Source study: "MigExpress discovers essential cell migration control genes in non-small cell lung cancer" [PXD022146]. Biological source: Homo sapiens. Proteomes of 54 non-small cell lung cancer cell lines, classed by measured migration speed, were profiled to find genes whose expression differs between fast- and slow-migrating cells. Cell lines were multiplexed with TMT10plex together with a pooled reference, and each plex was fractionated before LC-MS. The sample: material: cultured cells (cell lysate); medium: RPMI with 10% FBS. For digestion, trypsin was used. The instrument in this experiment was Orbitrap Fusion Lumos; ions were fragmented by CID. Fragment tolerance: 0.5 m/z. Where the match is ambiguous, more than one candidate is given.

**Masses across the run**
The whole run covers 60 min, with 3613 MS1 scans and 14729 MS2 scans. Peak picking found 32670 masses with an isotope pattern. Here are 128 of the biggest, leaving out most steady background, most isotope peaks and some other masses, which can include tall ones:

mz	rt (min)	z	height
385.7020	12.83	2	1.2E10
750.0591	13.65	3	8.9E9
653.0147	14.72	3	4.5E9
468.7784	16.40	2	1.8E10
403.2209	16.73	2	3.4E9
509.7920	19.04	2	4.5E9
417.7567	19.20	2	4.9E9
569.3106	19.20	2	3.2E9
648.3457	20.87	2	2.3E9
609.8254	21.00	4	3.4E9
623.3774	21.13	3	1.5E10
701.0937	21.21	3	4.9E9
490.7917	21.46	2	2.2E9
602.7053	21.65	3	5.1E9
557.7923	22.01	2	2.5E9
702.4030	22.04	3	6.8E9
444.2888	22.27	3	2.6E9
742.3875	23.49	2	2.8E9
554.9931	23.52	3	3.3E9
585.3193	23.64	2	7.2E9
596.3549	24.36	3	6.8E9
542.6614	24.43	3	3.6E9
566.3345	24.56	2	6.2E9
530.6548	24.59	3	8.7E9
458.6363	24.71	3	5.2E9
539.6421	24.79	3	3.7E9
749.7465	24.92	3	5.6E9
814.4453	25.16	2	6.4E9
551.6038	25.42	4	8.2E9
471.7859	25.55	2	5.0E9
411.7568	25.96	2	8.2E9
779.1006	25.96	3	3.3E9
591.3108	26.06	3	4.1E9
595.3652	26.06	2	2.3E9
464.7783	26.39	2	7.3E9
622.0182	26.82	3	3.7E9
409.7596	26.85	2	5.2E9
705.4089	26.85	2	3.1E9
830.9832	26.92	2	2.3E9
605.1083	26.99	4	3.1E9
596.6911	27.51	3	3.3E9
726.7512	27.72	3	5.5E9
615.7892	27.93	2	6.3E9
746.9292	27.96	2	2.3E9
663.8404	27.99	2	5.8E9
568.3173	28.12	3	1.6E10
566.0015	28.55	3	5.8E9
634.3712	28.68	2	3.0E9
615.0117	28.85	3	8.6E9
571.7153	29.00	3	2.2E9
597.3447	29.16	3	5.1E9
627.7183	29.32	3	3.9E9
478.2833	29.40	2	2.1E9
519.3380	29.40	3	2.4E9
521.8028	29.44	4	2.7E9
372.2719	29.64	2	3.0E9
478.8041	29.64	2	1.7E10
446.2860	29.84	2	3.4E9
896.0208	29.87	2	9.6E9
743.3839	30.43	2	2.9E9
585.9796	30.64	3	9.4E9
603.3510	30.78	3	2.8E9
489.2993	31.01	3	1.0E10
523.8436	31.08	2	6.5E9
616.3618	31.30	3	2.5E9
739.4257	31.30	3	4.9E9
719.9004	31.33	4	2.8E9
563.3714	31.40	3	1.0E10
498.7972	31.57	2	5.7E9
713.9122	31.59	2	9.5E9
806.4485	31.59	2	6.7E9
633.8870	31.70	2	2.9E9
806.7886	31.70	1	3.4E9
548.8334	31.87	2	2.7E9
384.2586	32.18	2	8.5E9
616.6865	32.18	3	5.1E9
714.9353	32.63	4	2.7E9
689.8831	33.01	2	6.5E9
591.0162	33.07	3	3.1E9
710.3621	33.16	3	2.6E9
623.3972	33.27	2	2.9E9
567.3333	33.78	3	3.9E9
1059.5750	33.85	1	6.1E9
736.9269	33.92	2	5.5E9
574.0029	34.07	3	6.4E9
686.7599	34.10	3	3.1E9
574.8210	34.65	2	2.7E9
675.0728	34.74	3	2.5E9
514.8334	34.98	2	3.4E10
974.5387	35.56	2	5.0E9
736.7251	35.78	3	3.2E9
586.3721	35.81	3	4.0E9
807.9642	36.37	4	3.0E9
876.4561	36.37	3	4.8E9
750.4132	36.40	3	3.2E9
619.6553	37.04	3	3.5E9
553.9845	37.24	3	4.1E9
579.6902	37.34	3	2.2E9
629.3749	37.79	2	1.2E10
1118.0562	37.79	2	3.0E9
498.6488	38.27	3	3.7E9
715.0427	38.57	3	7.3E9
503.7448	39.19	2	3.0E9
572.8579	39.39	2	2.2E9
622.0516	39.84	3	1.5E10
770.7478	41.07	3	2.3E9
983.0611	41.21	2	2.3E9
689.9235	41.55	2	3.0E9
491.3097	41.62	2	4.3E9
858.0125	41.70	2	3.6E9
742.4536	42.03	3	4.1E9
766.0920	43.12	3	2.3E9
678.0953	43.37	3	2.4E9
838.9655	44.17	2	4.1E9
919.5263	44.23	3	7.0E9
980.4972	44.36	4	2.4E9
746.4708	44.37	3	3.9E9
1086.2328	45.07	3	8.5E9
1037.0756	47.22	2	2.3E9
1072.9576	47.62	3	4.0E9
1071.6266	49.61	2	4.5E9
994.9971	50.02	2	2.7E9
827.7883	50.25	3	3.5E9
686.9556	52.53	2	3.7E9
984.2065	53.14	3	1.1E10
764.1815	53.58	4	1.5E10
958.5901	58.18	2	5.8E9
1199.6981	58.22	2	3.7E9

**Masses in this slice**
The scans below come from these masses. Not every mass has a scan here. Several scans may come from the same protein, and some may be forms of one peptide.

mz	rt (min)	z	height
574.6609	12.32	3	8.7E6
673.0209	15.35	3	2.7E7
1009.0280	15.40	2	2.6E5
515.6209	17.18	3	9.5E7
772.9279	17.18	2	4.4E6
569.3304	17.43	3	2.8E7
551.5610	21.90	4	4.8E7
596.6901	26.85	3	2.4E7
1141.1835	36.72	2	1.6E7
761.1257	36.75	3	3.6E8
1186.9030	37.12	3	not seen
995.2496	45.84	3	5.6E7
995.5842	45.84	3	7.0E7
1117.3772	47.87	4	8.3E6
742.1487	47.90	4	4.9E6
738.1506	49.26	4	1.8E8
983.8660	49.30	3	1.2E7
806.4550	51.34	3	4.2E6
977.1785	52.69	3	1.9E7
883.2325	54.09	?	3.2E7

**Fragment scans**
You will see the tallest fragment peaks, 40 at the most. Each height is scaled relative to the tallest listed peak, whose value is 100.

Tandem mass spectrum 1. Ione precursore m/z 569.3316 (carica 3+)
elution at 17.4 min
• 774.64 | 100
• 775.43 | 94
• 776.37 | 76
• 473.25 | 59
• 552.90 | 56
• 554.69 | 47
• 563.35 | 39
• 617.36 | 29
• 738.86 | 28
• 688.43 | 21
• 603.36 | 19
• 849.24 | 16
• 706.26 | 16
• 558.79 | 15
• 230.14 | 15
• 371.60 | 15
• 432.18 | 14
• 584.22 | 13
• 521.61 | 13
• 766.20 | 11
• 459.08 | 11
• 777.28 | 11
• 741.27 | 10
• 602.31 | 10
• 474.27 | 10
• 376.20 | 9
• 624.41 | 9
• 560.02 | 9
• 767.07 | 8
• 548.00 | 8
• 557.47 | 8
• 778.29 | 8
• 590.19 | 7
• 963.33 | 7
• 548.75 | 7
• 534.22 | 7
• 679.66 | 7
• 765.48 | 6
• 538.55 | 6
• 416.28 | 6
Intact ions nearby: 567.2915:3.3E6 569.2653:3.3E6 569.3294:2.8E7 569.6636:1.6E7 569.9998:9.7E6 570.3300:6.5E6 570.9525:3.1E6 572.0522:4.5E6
Plausible peptides:
#1 [TMT6plex]-TQMTSAVREPK[TMT6plex] [0.99]
Source protein: DNA-dependent protein kinase catalytic subunit (PRKDC, P78527)
What each peak is: 473.25 = y2 | 552.90 = b8^2+ | 563.35 = precursor-18^3+ | 617.36 = b9^2+ | 688.43 = y10^2+ | 849.24 = b6 | 558.79 = y8^2+ | 230.14 = b2^2+ | 584.22 = y3-18 | 459.08 = b2 | 741.27 = y4-17 | 602.31 = y3 | 474.27 = y2 iso1 | 376.20 = y1 | 624.41 = y9^2+ | 590.19 = b3 | 416.28 = b6-18^2+

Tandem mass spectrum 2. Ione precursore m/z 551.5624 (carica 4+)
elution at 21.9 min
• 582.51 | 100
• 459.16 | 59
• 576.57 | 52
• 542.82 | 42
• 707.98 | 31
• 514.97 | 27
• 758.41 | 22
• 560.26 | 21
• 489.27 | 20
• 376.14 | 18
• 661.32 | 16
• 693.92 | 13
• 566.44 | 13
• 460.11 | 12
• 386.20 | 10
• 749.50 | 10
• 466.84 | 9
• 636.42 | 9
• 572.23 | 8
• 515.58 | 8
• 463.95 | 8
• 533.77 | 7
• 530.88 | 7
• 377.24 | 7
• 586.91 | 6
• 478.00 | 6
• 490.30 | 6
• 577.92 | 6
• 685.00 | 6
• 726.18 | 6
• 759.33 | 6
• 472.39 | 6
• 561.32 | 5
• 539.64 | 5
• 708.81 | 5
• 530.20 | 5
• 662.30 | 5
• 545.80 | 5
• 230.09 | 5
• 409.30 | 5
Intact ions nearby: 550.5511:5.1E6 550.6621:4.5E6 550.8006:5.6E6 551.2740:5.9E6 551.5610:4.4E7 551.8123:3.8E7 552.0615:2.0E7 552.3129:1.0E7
Plausible peptides: no reliable match

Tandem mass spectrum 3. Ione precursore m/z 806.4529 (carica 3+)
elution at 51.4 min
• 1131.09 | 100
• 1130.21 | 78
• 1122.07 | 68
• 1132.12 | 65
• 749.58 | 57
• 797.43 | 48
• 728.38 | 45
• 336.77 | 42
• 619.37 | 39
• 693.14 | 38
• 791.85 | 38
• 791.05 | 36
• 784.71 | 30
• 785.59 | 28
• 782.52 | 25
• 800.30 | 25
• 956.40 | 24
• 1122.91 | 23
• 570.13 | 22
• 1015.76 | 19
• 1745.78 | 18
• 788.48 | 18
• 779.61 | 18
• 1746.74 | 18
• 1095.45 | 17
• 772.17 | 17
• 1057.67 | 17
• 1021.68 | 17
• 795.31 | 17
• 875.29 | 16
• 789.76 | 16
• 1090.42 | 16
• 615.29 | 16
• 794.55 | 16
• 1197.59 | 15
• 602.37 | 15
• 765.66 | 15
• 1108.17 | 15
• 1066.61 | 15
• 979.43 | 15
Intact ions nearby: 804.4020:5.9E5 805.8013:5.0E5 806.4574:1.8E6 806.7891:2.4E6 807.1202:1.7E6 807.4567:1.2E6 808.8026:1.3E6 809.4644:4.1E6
Plausible peptides:
#1 [TMT6plex]-GTLGGLFSQILQGEDIVRER [0.90]
Source protein: Apoptosis inhibitor 5 (API5, Q9BZZ5)
What each peak is: 1122.07 = b19^2+ | 728.38 = b6 or y12^2+ | 336.77 = y5^2+ | 956.40 = y8-17 | 1015.76 = y18^2+ | 1745.78 = b15 | 1746.74 = b15 iso1 | 772.17 = y13^2+ | 875.29 = b7 | 1090.42 = b9 | 615.29 = b5 | 1197.59 = y10-17 | 602.37 = b10^2+ | 979.43 = b17^2+

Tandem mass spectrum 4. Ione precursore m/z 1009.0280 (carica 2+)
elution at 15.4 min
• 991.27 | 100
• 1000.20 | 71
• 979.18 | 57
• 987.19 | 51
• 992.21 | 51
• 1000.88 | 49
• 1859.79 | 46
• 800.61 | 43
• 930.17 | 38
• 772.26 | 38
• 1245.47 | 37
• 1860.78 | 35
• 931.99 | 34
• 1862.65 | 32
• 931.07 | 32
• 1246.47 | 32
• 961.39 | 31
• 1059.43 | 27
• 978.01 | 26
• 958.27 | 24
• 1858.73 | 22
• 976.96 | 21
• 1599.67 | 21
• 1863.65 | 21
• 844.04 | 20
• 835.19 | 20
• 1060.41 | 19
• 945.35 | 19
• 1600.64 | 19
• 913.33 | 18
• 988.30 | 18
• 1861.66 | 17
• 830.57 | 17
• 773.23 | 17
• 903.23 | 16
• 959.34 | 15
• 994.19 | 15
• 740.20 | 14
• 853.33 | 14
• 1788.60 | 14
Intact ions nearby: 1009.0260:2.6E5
Plausible peptides:
#1 [TMT6plex]-TSPQEGERYNYSK[TMT6plex] [0.99]
Source protein: DNA-dependent protein kinase catalytic subunit (PRKDC, P78527)
What each peak is: 1000.20 = precursor-18^2+ | 1000.88 = precursor-17^2+ | 800.61 = y11^2+ | 772.26 = b5 | 1245.47 = y8 | 1246.47 = y8 iso1 | 1059.43 = y6 | 958.27 = b7 | 1599.67 = y11 | 844.04 = y12^2+ | 1060.41 = y6 iso1 | 1600.64 = y11 iso1 | 773.23 = b5 iso1 | 903.23 = y5 | 959.34 = b7 iso1 | 740.20 = y4

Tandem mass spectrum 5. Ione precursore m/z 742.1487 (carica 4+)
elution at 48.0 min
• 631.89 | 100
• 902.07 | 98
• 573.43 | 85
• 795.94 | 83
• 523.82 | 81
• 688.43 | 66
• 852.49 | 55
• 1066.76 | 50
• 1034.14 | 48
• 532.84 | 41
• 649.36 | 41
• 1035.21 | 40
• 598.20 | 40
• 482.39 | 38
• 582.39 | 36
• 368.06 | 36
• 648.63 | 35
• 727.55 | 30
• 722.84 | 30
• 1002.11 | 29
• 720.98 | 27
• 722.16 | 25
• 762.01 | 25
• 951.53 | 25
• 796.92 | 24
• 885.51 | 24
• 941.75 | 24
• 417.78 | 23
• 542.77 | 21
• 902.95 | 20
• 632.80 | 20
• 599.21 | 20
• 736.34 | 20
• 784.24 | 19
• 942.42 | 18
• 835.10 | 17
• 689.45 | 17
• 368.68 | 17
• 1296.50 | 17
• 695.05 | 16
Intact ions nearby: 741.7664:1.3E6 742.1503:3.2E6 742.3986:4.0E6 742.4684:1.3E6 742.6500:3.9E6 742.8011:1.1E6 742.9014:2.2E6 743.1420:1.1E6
Plausible peptides:
#1 [TMT6plex]-TVPAHVETVVLFFPDVW[Oxidation]HC[Carbamidomethyl]LPTR [0.60]
Source protein: Cell division cycle and apoptosis regulator protein 1 (CCAR1, Q8IX12), if the peptide is right
What each peak is: 631.89 = b10^2+ | 902.07 = y14^2+ | 795.94 = y12^2+ | 688.43 = b11^2+ | 852.49 = y13^2+ | 1066.76 = y17^2+ | 532.84 = b8^2+ | 598.20 = b4 | 482.39 = b7^2+ or y11^3+ | 582.39 = b9^2+ | 722.84 = y11^2+ | 1002.11 = y16^2+ | 762.01 = b12^2+ | 951.53 = y15^2+ | 941.75 = b15^2+ | 417.78 = b6^2+ | 542.77 = y8^2+ | 599.21 = b4 iso1 | 368.68 = b5^2+ | 1296.50 = y10

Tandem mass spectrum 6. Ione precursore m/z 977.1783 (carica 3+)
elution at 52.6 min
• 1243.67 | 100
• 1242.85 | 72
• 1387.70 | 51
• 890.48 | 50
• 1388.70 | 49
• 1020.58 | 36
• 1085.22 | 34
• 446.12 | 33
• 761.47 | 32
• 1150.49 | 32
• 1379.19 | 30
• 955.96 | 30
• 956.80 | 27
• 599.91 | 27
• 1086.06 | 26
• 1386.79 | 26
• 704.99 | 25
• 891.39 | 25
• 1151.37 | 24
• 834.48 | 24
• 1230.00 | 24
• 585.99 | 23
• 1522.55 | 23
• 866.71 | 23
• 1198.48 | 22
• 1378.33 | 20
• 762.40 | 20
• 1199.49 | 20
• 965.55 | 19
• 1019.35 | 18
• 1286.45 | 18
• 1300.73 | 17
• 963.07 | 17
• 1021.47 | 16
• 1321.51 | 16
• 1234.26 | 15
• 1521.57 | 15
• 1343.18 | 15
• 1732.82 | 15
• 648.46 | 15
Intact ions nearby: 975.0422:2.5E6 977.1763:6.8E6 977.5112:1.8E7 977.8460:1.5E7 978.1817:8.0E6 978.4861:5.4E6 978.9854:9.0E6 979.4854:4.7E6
Plausible peptides:
#1 [TMT6plex]-TDTGRGNGPLPLGGSGLMEEMSALLAR [0.99]
Source protein: Protein enabled homolog (ENAH, Q8N8S7)
What each peak is: 1242.85 = y25^2+ | 890.48 = y8 or b17^2+ | 1020.58 = b19^2+ | 1085.22 = b20^2+ or y22^2+ | 446.12 = b2 | 761.47 = y7 or y15^2+ | 1150.49 = y10 | 955.96 = b18^2+ | 599.91 = b10^2+ | 1151.37 = y10 iso1 | 1230.00 = b23^2+ | 1522.55 = b14 | 866.71 = y17^2+ | 1198.48 = b10 | 1378.33 = b26^2+ | 1199.49 = b10 iso1 | 1019.35 = y9 | 1286.45 = b24^2+ | 1521.57 = y15 | 1343.18 = b25^2+ | 648.46 = b11^2+

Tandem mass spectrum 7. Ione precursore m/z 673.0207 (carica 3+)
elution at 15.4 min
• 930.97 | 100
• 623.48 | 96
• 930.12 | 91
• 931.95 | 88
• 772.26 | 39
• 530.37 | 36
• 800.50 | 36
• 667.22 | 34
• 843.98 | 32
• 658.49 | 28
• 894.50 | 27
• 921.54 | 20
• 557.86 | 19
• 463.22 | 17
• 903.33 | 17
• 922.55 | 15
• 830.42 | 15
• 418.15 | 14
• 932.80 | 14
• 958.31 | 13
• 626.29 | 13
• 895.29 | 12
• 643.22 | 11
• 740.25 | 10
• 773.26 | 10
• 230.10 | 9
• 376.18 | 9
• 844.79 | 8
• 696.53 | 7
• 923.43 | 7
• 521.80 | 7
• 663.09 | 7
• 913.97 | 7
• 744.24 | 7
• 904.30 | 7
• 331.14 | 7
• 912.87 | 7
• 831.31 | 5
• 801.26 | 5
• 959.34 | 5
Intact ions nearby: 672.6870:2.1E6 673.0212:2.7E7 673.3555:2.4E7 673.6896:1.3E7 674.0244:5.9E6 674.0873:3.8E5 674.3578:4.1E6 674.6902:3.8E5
The same neutral mass as scan 4, at another charge and at about the same time. Shared peaks include scan 4's b5, b7, y4, y5, y11^2+ and y12^2+.
Plausible peptides:
#1 [TMT6plex]-TSPQEGERYNYSK[TMT6plex] [0.99]
Source protein: DNA-dependent protein kinase catalytic subunit (PRKDC, P78527)
What each peak is: 623.48 = y8^2+ | 772.26 = b5 | 530.37 = y6^2+ | 800.50 = y11^2+ | 667.22 = precursor-18^3+ | 843.98 = y12^2+ | 557.86 = b8^2+ | 463.22 = y2 | 903.33 = y5 | 418.15 = b2 | 958.31 = b7 | 626.29 = y3 | 643.22 = b4 | 740.25 = y4 | 773.26 = b5 iso1 | 376.18 = y1 | 696.53 = b10^2+ | 744.24 = a5 | 904.30 = y5 iso1 | 331.14 = b1 | 959.34 = b7 iso1

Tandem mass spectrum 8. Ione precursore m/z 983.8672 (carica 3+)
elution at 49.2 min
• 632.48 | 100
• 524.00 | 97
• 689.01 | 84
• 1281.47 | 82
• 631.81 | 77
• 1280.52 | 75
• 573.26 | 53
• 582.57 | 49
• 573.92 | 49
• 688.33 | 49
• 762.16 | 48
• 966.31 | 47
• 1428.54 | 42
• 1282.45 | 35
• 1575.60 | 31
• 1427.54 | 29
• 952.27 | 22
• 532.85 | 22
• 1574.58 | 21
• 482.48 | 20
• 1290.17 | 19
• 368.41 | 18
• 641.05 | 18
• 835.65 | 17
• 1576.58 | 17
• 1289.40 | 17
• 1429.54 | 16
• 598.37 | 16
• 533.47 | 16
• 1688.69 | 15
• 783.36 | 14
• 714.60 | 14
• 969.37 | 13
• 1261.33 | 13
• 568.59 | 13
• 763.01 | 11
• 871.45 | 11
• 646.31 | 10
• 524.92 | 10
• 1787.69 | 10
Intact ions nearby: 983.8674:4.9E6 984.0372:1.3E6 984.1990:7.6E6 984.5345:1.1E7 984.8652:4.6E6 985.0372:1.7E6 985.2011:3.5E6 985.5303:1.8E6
Plausible peptides:
#1 [TMT6plex]-TVPAHVETVVLFFPDVWHC[Carbamidomethyl]LPTR [0.99]
Source protein: Cell division cycle and apoptosis regulator protein 1 (CCAR1, Q8IX12)
What each peak is: 631.81 = b10^2+ | 1280.52 = y10 | 582.57 = b9^2+ | 688.33 = b11^2+ | 762.16 = b12^2+ | 1427.54 = y11 | 952.27 = y7-17 | 532.85 = b8^2+ | 1574.58 = y12 | 482.48 = b7^2+ | 368.41 = b5^2+ | 641.05 = y10^2+ | 1289.40 = b20^2+ | 598.37 = b4 | 783.36 = y6 | 714.60 = y11^2+ | 969.37 = y7 | 646.31 = y5

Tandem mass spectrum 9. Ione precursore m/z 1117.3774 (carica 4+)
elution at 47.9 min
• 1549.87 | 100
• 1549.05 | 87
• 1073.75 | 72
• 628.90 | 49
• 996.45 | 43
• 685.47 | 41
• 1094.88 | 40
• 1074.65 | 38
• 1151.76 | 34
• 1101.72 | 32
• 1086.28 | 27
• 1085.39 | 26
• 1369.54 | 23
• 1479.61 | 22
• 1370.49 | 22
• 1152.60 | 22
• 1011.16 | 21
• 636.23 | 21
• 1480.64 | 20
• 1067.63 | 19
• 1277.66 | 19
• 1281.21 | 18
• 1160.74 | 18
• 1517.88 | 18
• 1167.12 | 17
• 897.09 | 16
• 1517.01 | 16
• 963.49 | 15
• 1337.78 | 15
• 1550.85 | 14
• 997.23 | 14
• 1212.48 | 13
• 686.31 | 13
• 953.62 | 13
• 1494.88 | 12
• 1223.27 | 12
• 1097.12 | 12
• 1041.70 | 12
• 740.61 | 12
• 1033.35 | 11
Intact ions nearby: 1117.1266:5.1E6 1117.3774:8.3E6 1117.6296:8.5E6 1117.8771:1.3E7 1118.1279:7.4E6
Plausible peptides:
#1 [TMT6plex]-YQDTPGVEHIPVVQIDLSVPLK[TMT6plex]VPGLPM[Oxidation]SDQYVK[TMT6plex] selected as M+1 [0.80]
Source protein: AP-3 complex subunit delta-1 (AP3D1, O14617), if the peptide is right
What each peak is: 1549.05 = y24^2+ | 1073.75 = y15^2+ | 628.90 = b9^2+ | 996.45 = b23^3+ | 685.47 = b10^2+ | 1151.76 = b19-18^2+ | 1085.39 = b26^3+ | 1369.54 = b10 | 1479.61 = y11 | 1370.49 = b10 iso1 | 1011.16 = b16^2+ | 636.23 = b3 | 1480.64 = y11 iso1 | 1067.63 = b17^2+ | 1277.66 = y31^3+ | 1281.21 = y19^2+ | 1160.74 = b19^2+ | 897.09 = b14^2+ | 963.49 = b22^3+ | 1212.48 = y8 | 953.62 = b15^2+ | 1223.27 = y18^2+ | 740.61 = y11^2+

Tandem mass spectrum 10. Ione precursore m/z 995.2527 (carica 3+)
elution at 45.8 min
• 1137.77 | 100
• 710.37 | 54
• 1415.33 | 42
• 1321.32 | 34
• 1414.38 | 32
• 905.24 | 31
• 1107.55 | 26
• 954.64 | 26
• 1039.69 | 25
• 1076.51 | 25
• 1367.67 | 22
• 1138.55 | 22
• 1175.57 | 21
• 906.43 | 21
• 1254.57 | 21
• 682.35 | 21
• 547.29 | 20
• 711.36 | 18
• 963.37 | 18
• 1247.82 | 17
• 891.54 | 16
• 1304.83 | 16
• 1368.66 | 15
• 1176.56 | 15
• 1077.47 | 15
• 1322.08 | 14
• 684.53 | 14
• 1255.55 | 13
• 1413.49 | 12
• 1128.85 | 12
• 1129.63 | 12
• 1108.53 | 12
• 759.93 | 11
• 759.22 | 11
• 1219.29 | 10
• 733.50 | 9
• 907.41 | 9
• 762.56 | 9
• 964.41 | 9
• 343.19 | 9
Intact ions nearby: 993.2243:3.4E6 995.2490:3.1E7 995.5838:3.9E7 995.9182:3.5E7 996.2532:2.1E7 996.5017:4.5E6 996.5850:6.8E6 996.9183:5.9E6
Plausible peptides:
#1 [TMT6plex]-IFGYPVGIVGNNGVLFSESAK[TMT6plex]K[TMT6plex] [0.99]
Source protein: Methylcrotonoyl-CoA carboxylase beta chain, mitochondrial (MCCC2, Q9HCC0)
What each peak is: 1137.77 = y18^2+ | 710.37 = b4 | 1321.32 = y21^2+ | 905.24 = y13^2+ | 1107.55 = y6 | 954.64 = y14^2+ | 1039.69 = y16^2+ | 1076.51 = b8 | 1367.67 = y8 | 1175.57 = b9 | 1254.57 = y7 | 682.35 = a4 | 547.29 = b3 | 711.36 = b4 iso1 | 963.37 = b7 | 1247.82 = y20^2+ | 891.54 = y4 | 1304.83 = b21^2+ | 1368.66 = y8 iso1 | 1176.56 = b9 iso1 | 1077.47 = b8 iso1 | 684.53 = y8^2+ | 1255.55 = y7 iso1 | 1108.53 = y6 iso1 | 759.22 = b13^2+ | 1219.29 = y19^2+ | 733.50 = y2 | 762.56 = y10^2+ | 964.41 = b7 iso1 | 343.19 = b1

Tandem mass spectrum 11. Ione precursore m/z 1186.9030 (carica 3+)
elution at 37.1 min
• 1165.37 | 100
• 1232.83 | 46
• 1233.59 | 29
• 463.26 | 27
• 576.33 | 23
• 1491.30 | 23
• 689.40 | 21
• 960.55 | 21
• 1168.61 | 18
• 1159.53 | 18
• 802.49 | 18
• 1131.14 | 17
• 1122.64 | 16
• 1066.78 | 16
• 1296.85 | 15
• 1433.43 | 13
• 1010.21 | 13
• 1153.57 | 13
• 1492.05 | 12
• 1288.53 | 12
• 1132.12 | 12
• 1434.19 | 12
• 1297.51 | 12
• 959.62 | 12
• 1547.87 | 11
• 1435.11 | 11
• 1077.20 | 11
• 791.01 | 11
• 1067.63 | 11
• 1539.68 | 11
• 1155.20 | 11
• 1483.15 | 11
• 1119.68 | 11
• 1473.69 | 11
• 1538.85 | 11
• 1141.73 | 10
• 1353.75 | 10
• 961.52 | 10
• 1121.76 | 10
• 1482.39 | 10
Plausible peptides: unassigned

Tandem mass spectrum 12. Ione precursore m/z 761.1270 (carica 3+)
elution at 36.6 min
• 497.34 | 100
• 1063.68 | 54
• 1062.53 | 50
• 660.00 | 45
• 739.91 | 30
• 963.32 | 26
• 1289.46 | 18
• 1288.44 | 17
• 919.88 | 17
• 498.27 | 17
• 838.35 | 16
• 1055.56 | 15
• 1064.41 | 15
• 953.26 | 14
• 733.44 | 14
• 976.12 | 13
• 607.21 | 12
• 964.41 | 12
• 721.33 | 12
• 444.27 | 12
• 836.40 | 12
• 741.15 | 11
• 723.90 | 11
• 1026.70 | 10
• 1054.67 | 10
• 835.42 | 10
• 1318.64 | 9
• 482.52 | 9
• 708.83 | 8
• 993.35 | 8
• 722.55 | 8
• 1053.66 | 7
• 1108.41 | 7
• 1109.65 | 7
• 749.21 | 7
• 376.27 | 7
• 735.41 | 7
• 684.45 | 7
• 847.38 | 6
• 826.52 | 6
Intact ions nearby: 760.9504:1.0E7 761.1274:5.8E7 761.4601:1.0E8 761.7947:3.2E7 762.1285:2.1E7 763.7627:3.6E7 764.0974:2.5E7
Plausible peptides:
#1 [TMT6plex]-TLYNNQPIDFLK[TMT6plex]K[TMT6plex] [0.99]
Source protein: Bleomycin hydrolase (BLMH, Q13867)
What each peak is: 497.34 = y4^2+ | 660.00 = y7^2+ | 963.32 = b6 | 1288.44 = b9 | 919.88 = y11^2+ | 838.35 = y10^2+ | 953.26 = b12^2+ | 733.44 = y2 | 976.12 = y12^2+ | 607.21 = b3 | 964.41 = b6 iso1 | 721.33 = b4 | 444.27 = b2 | 723.90 = y8^2+ | 835.42 = b5 | 1318.64 = y7 | 482.52 = b6^2+ | 993.35 = y4 | 1108.41 = y5 | 376.27 = y1

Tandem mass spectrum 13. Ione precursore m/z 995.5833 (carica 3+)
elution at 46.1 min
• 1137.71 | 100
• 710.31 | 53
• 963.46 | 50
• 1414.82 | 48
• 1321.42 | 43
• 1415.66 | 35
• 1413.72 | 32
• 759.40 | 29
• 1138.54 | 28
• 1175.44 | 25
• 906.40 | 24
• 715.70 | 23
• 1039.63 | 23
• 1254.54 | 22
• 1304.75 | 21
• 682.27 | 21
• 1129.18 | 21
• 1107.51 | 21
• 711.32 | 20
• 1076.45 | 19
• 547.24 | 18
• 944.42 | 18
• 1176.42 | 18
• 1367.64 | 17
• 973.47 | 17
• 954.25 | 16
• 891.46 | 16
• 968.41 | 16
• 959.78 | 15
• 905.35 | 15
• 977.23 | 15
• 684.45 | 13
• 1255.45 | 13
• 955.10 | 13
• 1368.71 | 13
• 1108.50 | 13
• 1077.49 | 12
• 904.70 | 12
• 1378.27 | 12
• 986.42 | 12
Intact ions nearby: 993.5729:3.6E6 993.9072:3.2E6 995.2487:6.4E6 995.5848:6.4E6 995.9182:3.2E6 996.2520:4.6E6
Plausible peptides:
#1 [TMT6plex]-IFGYPVGIVGNNGVLFSESAK[TMT6plex]K[TMT6plex] selected as M+1 [0.99]
Source protein: Methylcrotonoyl-CoA carboxylase beta chain, mitochondrial (MCCC2, Q9HCC0)
What each peak is: 1137.71 = y18^2+ | 710.31 = b4 | 963.46 = b7 | 1321.42 = y21^2+ | 759.40 = b13^2+ | 1175.44 = b9 | 906.40 = b6 | 1039.63 = y16^2+ | 1254.54 = y7 | 1304.75 = b21^2+ | 682.27 = a4 | 1107.51 = y6 | 711.32 = b4 iso1 | 1076.45 = b8 | 547.24 = b3 | 1176.42 = b9 iso1 | 1367.64 = y8 | 973.47 = b17-18^2+ | 954.25 = y14^2+ | 891.46 = y4 | 905.35 = y13^2+ | 684.45 = y8^2+ | 1255.45 = y7 iso1 | 1368.71 = y8 iso1 | 1108.50 = y6 iso1 | 1077.49 = b8 iso1

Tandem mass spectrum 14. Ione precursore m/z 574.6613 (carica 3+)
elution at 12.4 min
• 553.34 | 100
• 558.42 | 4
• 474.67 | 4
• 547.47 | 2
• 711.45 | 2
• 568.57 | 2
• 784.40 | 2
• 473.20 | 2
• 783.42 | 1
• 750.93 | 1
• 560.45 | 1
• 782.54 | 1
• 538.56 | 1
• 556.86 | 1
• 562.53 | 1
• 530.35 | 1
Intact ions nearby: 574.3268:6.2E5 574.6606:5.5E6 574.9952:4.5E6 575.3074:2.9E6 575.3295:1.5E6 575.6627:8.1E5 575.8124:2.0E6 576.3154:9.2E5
Plausible peptides:
#1 [TMT6plex]-TQM[Oxidation]TSAVREPK[TMT6plex] [0.90]
Source protein: DNA-dependent protein kinase catalytic subunit (PRKDC, P78527)
What each peak is: no assignments

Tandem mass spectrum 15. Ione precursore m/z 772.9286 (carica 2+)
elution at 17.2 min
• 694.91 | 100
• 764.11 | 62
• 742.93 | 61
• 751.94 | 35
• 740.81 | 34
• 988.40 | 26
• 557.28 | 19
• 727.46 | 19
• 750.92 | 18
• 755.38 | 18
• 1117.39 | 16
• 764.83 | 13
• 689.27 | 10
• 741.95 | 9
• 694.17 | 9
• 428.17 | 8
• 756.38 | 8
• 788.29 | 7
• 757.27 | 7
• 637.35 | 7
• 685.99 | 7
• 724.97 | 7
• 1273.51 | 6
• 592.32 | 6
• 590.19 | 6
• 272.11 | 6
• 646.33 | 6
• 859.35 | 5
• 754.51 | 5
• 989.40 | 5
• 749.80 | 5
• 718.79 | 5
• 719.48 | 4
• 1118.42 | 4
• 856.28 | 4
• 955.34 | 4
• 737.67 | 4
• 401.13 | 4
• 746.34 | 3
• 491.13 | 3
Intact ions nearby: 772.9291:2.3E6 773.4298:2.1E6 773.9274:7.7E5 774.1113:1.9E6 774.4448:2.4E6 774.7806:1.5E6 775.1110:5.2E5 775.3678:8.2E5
Plausible peptides:
#1 [TMT6plex]-TC[Carbamidomethyl]VVVAEERPR [0.99]
Source protein: Disco-interacting protein 2 homolog B (DIP2B, Q9P265) (or a close relative)
What each peak is: 764.11 = precursor-18^2+ | 988.40 = b7 | 557.28 = y4 | 1117.39 = b8 | 764.83 = precursor-17^2+ | 689.27 = b4 | 428.17 = y3 | 788.29 = b5 | 637.35 = b9^2+ | 1273.51 = b9 | 590.19 = b3 | 272.11 = y2 | 859.35 = b6 | 989.40 = b7 iso1 | 1118.42 = b8 iso1 | 856.28 = y7 | 955.34 = y8 | 491.13 = b2

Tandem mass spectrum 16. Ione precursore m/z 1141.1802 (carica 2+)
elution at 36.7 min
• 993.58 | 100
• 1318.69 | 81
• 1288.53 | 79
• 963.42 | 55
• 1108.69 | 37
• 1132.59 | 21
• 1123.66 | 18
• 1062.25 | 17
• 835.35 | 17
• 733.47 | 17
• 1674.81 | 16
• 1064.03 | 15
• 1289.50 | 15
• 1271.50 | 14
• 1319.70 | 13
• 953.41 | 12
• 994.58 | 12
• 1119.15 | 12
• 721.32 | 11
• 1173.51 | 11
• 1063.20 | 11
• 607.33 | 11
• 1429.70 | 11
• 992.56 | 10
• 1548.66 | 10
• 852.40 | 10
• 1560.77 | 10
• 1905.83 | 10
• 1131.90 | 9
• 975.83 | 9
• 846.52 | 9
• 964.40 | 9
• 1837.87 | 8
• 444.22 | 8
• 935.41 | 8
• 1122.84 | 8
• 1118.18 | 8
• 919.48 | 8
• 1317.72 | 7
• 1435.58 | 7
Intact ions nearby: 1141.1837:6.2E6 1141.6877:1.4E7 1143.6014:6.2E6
The same neutral mass as scan 12, at another charge and at about the same time. Recurring here: scan 12's b6, b9, b12^2+, y2, y4, y5, y7 and y11^2+.
Plausible peptides:
#1 [TMT6plex]-TLYNNQPIDFLK[TMT6plex]K[TMT6plex] [0.99]
Source protein: Bleomycin hydrolase (BLMH, Q13867)
What each peak is: 993.58 = y4 | 1318.69 = y7 | 1288.53 = b9 | 963.42 = b6 | 1108.69 = y5 | 835.35 = b5 | 733.47 = y2 | 1674.81 = y10 | 1289.50 = b9 iso1 | 1271.50 = b9-17 | 1319.70 = y7 iso1 | 953.41 = b12^2+ | 994.58 = y4 iso1 | 721.32 = b4 | 1173.51 = b8 | 607.33 = b3 | 1429.70 = y8-17 | 1548.66 = b11 | 1560.77 = y9 | 1131.90 = precursor-18^2+ | 846.52 = y3 | 964.40 = b6 iso1 | 1837.87 = y11 | 444.22 = b2 | 935.41 = a6 | 919.48 = y11^2+ | 1435.58 = b10

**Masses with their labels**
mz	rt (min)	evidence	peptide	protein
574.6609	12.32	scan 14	[TMT6plex]-TQM[Oxidation]TSAVREPK[TMT6plex]	PRKDC
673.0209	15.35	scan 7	[TMT6plex]-TSPQEGERYNYSK[TMT6plex]	PRKDC
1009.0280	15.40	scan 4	[TMT6plex]-TSPQEGERYNYSK[TMT6plex]	PRKDC
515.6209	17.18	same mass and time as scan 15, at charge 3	[TMT6plex]-TC[Carbamidomethyl]VVVAEERPR	DIP2B (or a close relative)
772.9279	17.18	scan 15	[TMT6plex]-TC[Carbamidomethyl]VVVAEERPR	DIP2B (or a close relative)
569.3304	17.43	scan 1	[TMT6plex]-TQMTSAVREPK[TMT6plex]	PRKDC
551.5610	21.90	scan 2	no label	-
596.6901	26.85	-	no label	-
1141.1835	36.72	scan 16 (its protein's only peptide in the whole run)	[TMT6plex]-TLYNNQPIDFLK[TMT6plex]K[TMT6plex]	BLMH (rests on one peptide)
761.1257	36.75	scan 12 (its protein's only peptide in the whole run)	[TMT6plex]-TLYNNQPIDFLK[TMT6plex]K[TMT6plex]	BLMH (rests on one peptide)
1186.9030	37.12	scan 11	no label	-
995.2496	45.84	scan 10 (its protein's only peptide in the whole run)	[TMT6plex]-IFGYPVGIVGNNGVLFSESAK[TMT6plex]K[TMT6plex]	MCCC2 (rests on one peptide)
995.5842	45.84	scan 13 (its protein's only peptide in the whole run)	[TMT6plex]-IFGYPVGIVGNNGVLFSESAK[TMT6plex]K[TMT6plex] selected as M+1	MCCC2 (rests on one peptide)
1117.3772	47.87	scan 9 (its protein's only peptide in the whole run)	[TMT6plex]-YQDTPGVEHIPVVQIDLSVPLK[TMT6plex]VPGLPM[Oxidation]SDQYVK[TMT6plex] selected as M+1 (uncertain)	AP3D1, if the peptide is right (rests on one peptide)
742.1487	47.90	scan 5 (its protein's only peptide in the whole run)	[TMT6plex]-TVPAHVETVVLFFPDVW[Oxidation]HC[Carbamidomethyl]LPTR (uncertain)	CCAR1, if the peptide is right (rests on one peptide)
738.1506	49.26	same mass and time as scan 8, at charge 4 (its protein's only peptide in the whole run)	[TMT6plex]-TVPAHVETVVLFFPDVWHC[Carbamidomethyl]LPTR	CCAR1 (rests on one peptide)
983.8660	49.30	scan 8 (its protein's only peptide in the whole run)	[TMT6plex]-TVPAHVETVVLFFPDVWHC[Carbamidomethyl]LPTR	CCAR1 (rests on one peptide)
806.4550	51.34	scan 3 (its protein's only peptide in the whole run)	[TMT6plex]-GTLGGLFSQILQGEDIVRER	API5 (rests on one peptide)
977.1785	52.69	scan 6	[TMT6plex]-TDTGRGNGPLPLGGSGLMEEMSALLAR	ENAH
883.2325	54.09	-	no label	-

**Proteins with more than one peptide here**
- Scans 1, 4, 7 and 14: 2 peptides of DNA-dependent protein kinase catalytic subunit (PRKDC, P78527). These scans cover residues 206-216 and 1322-1334 of its 4128 residues.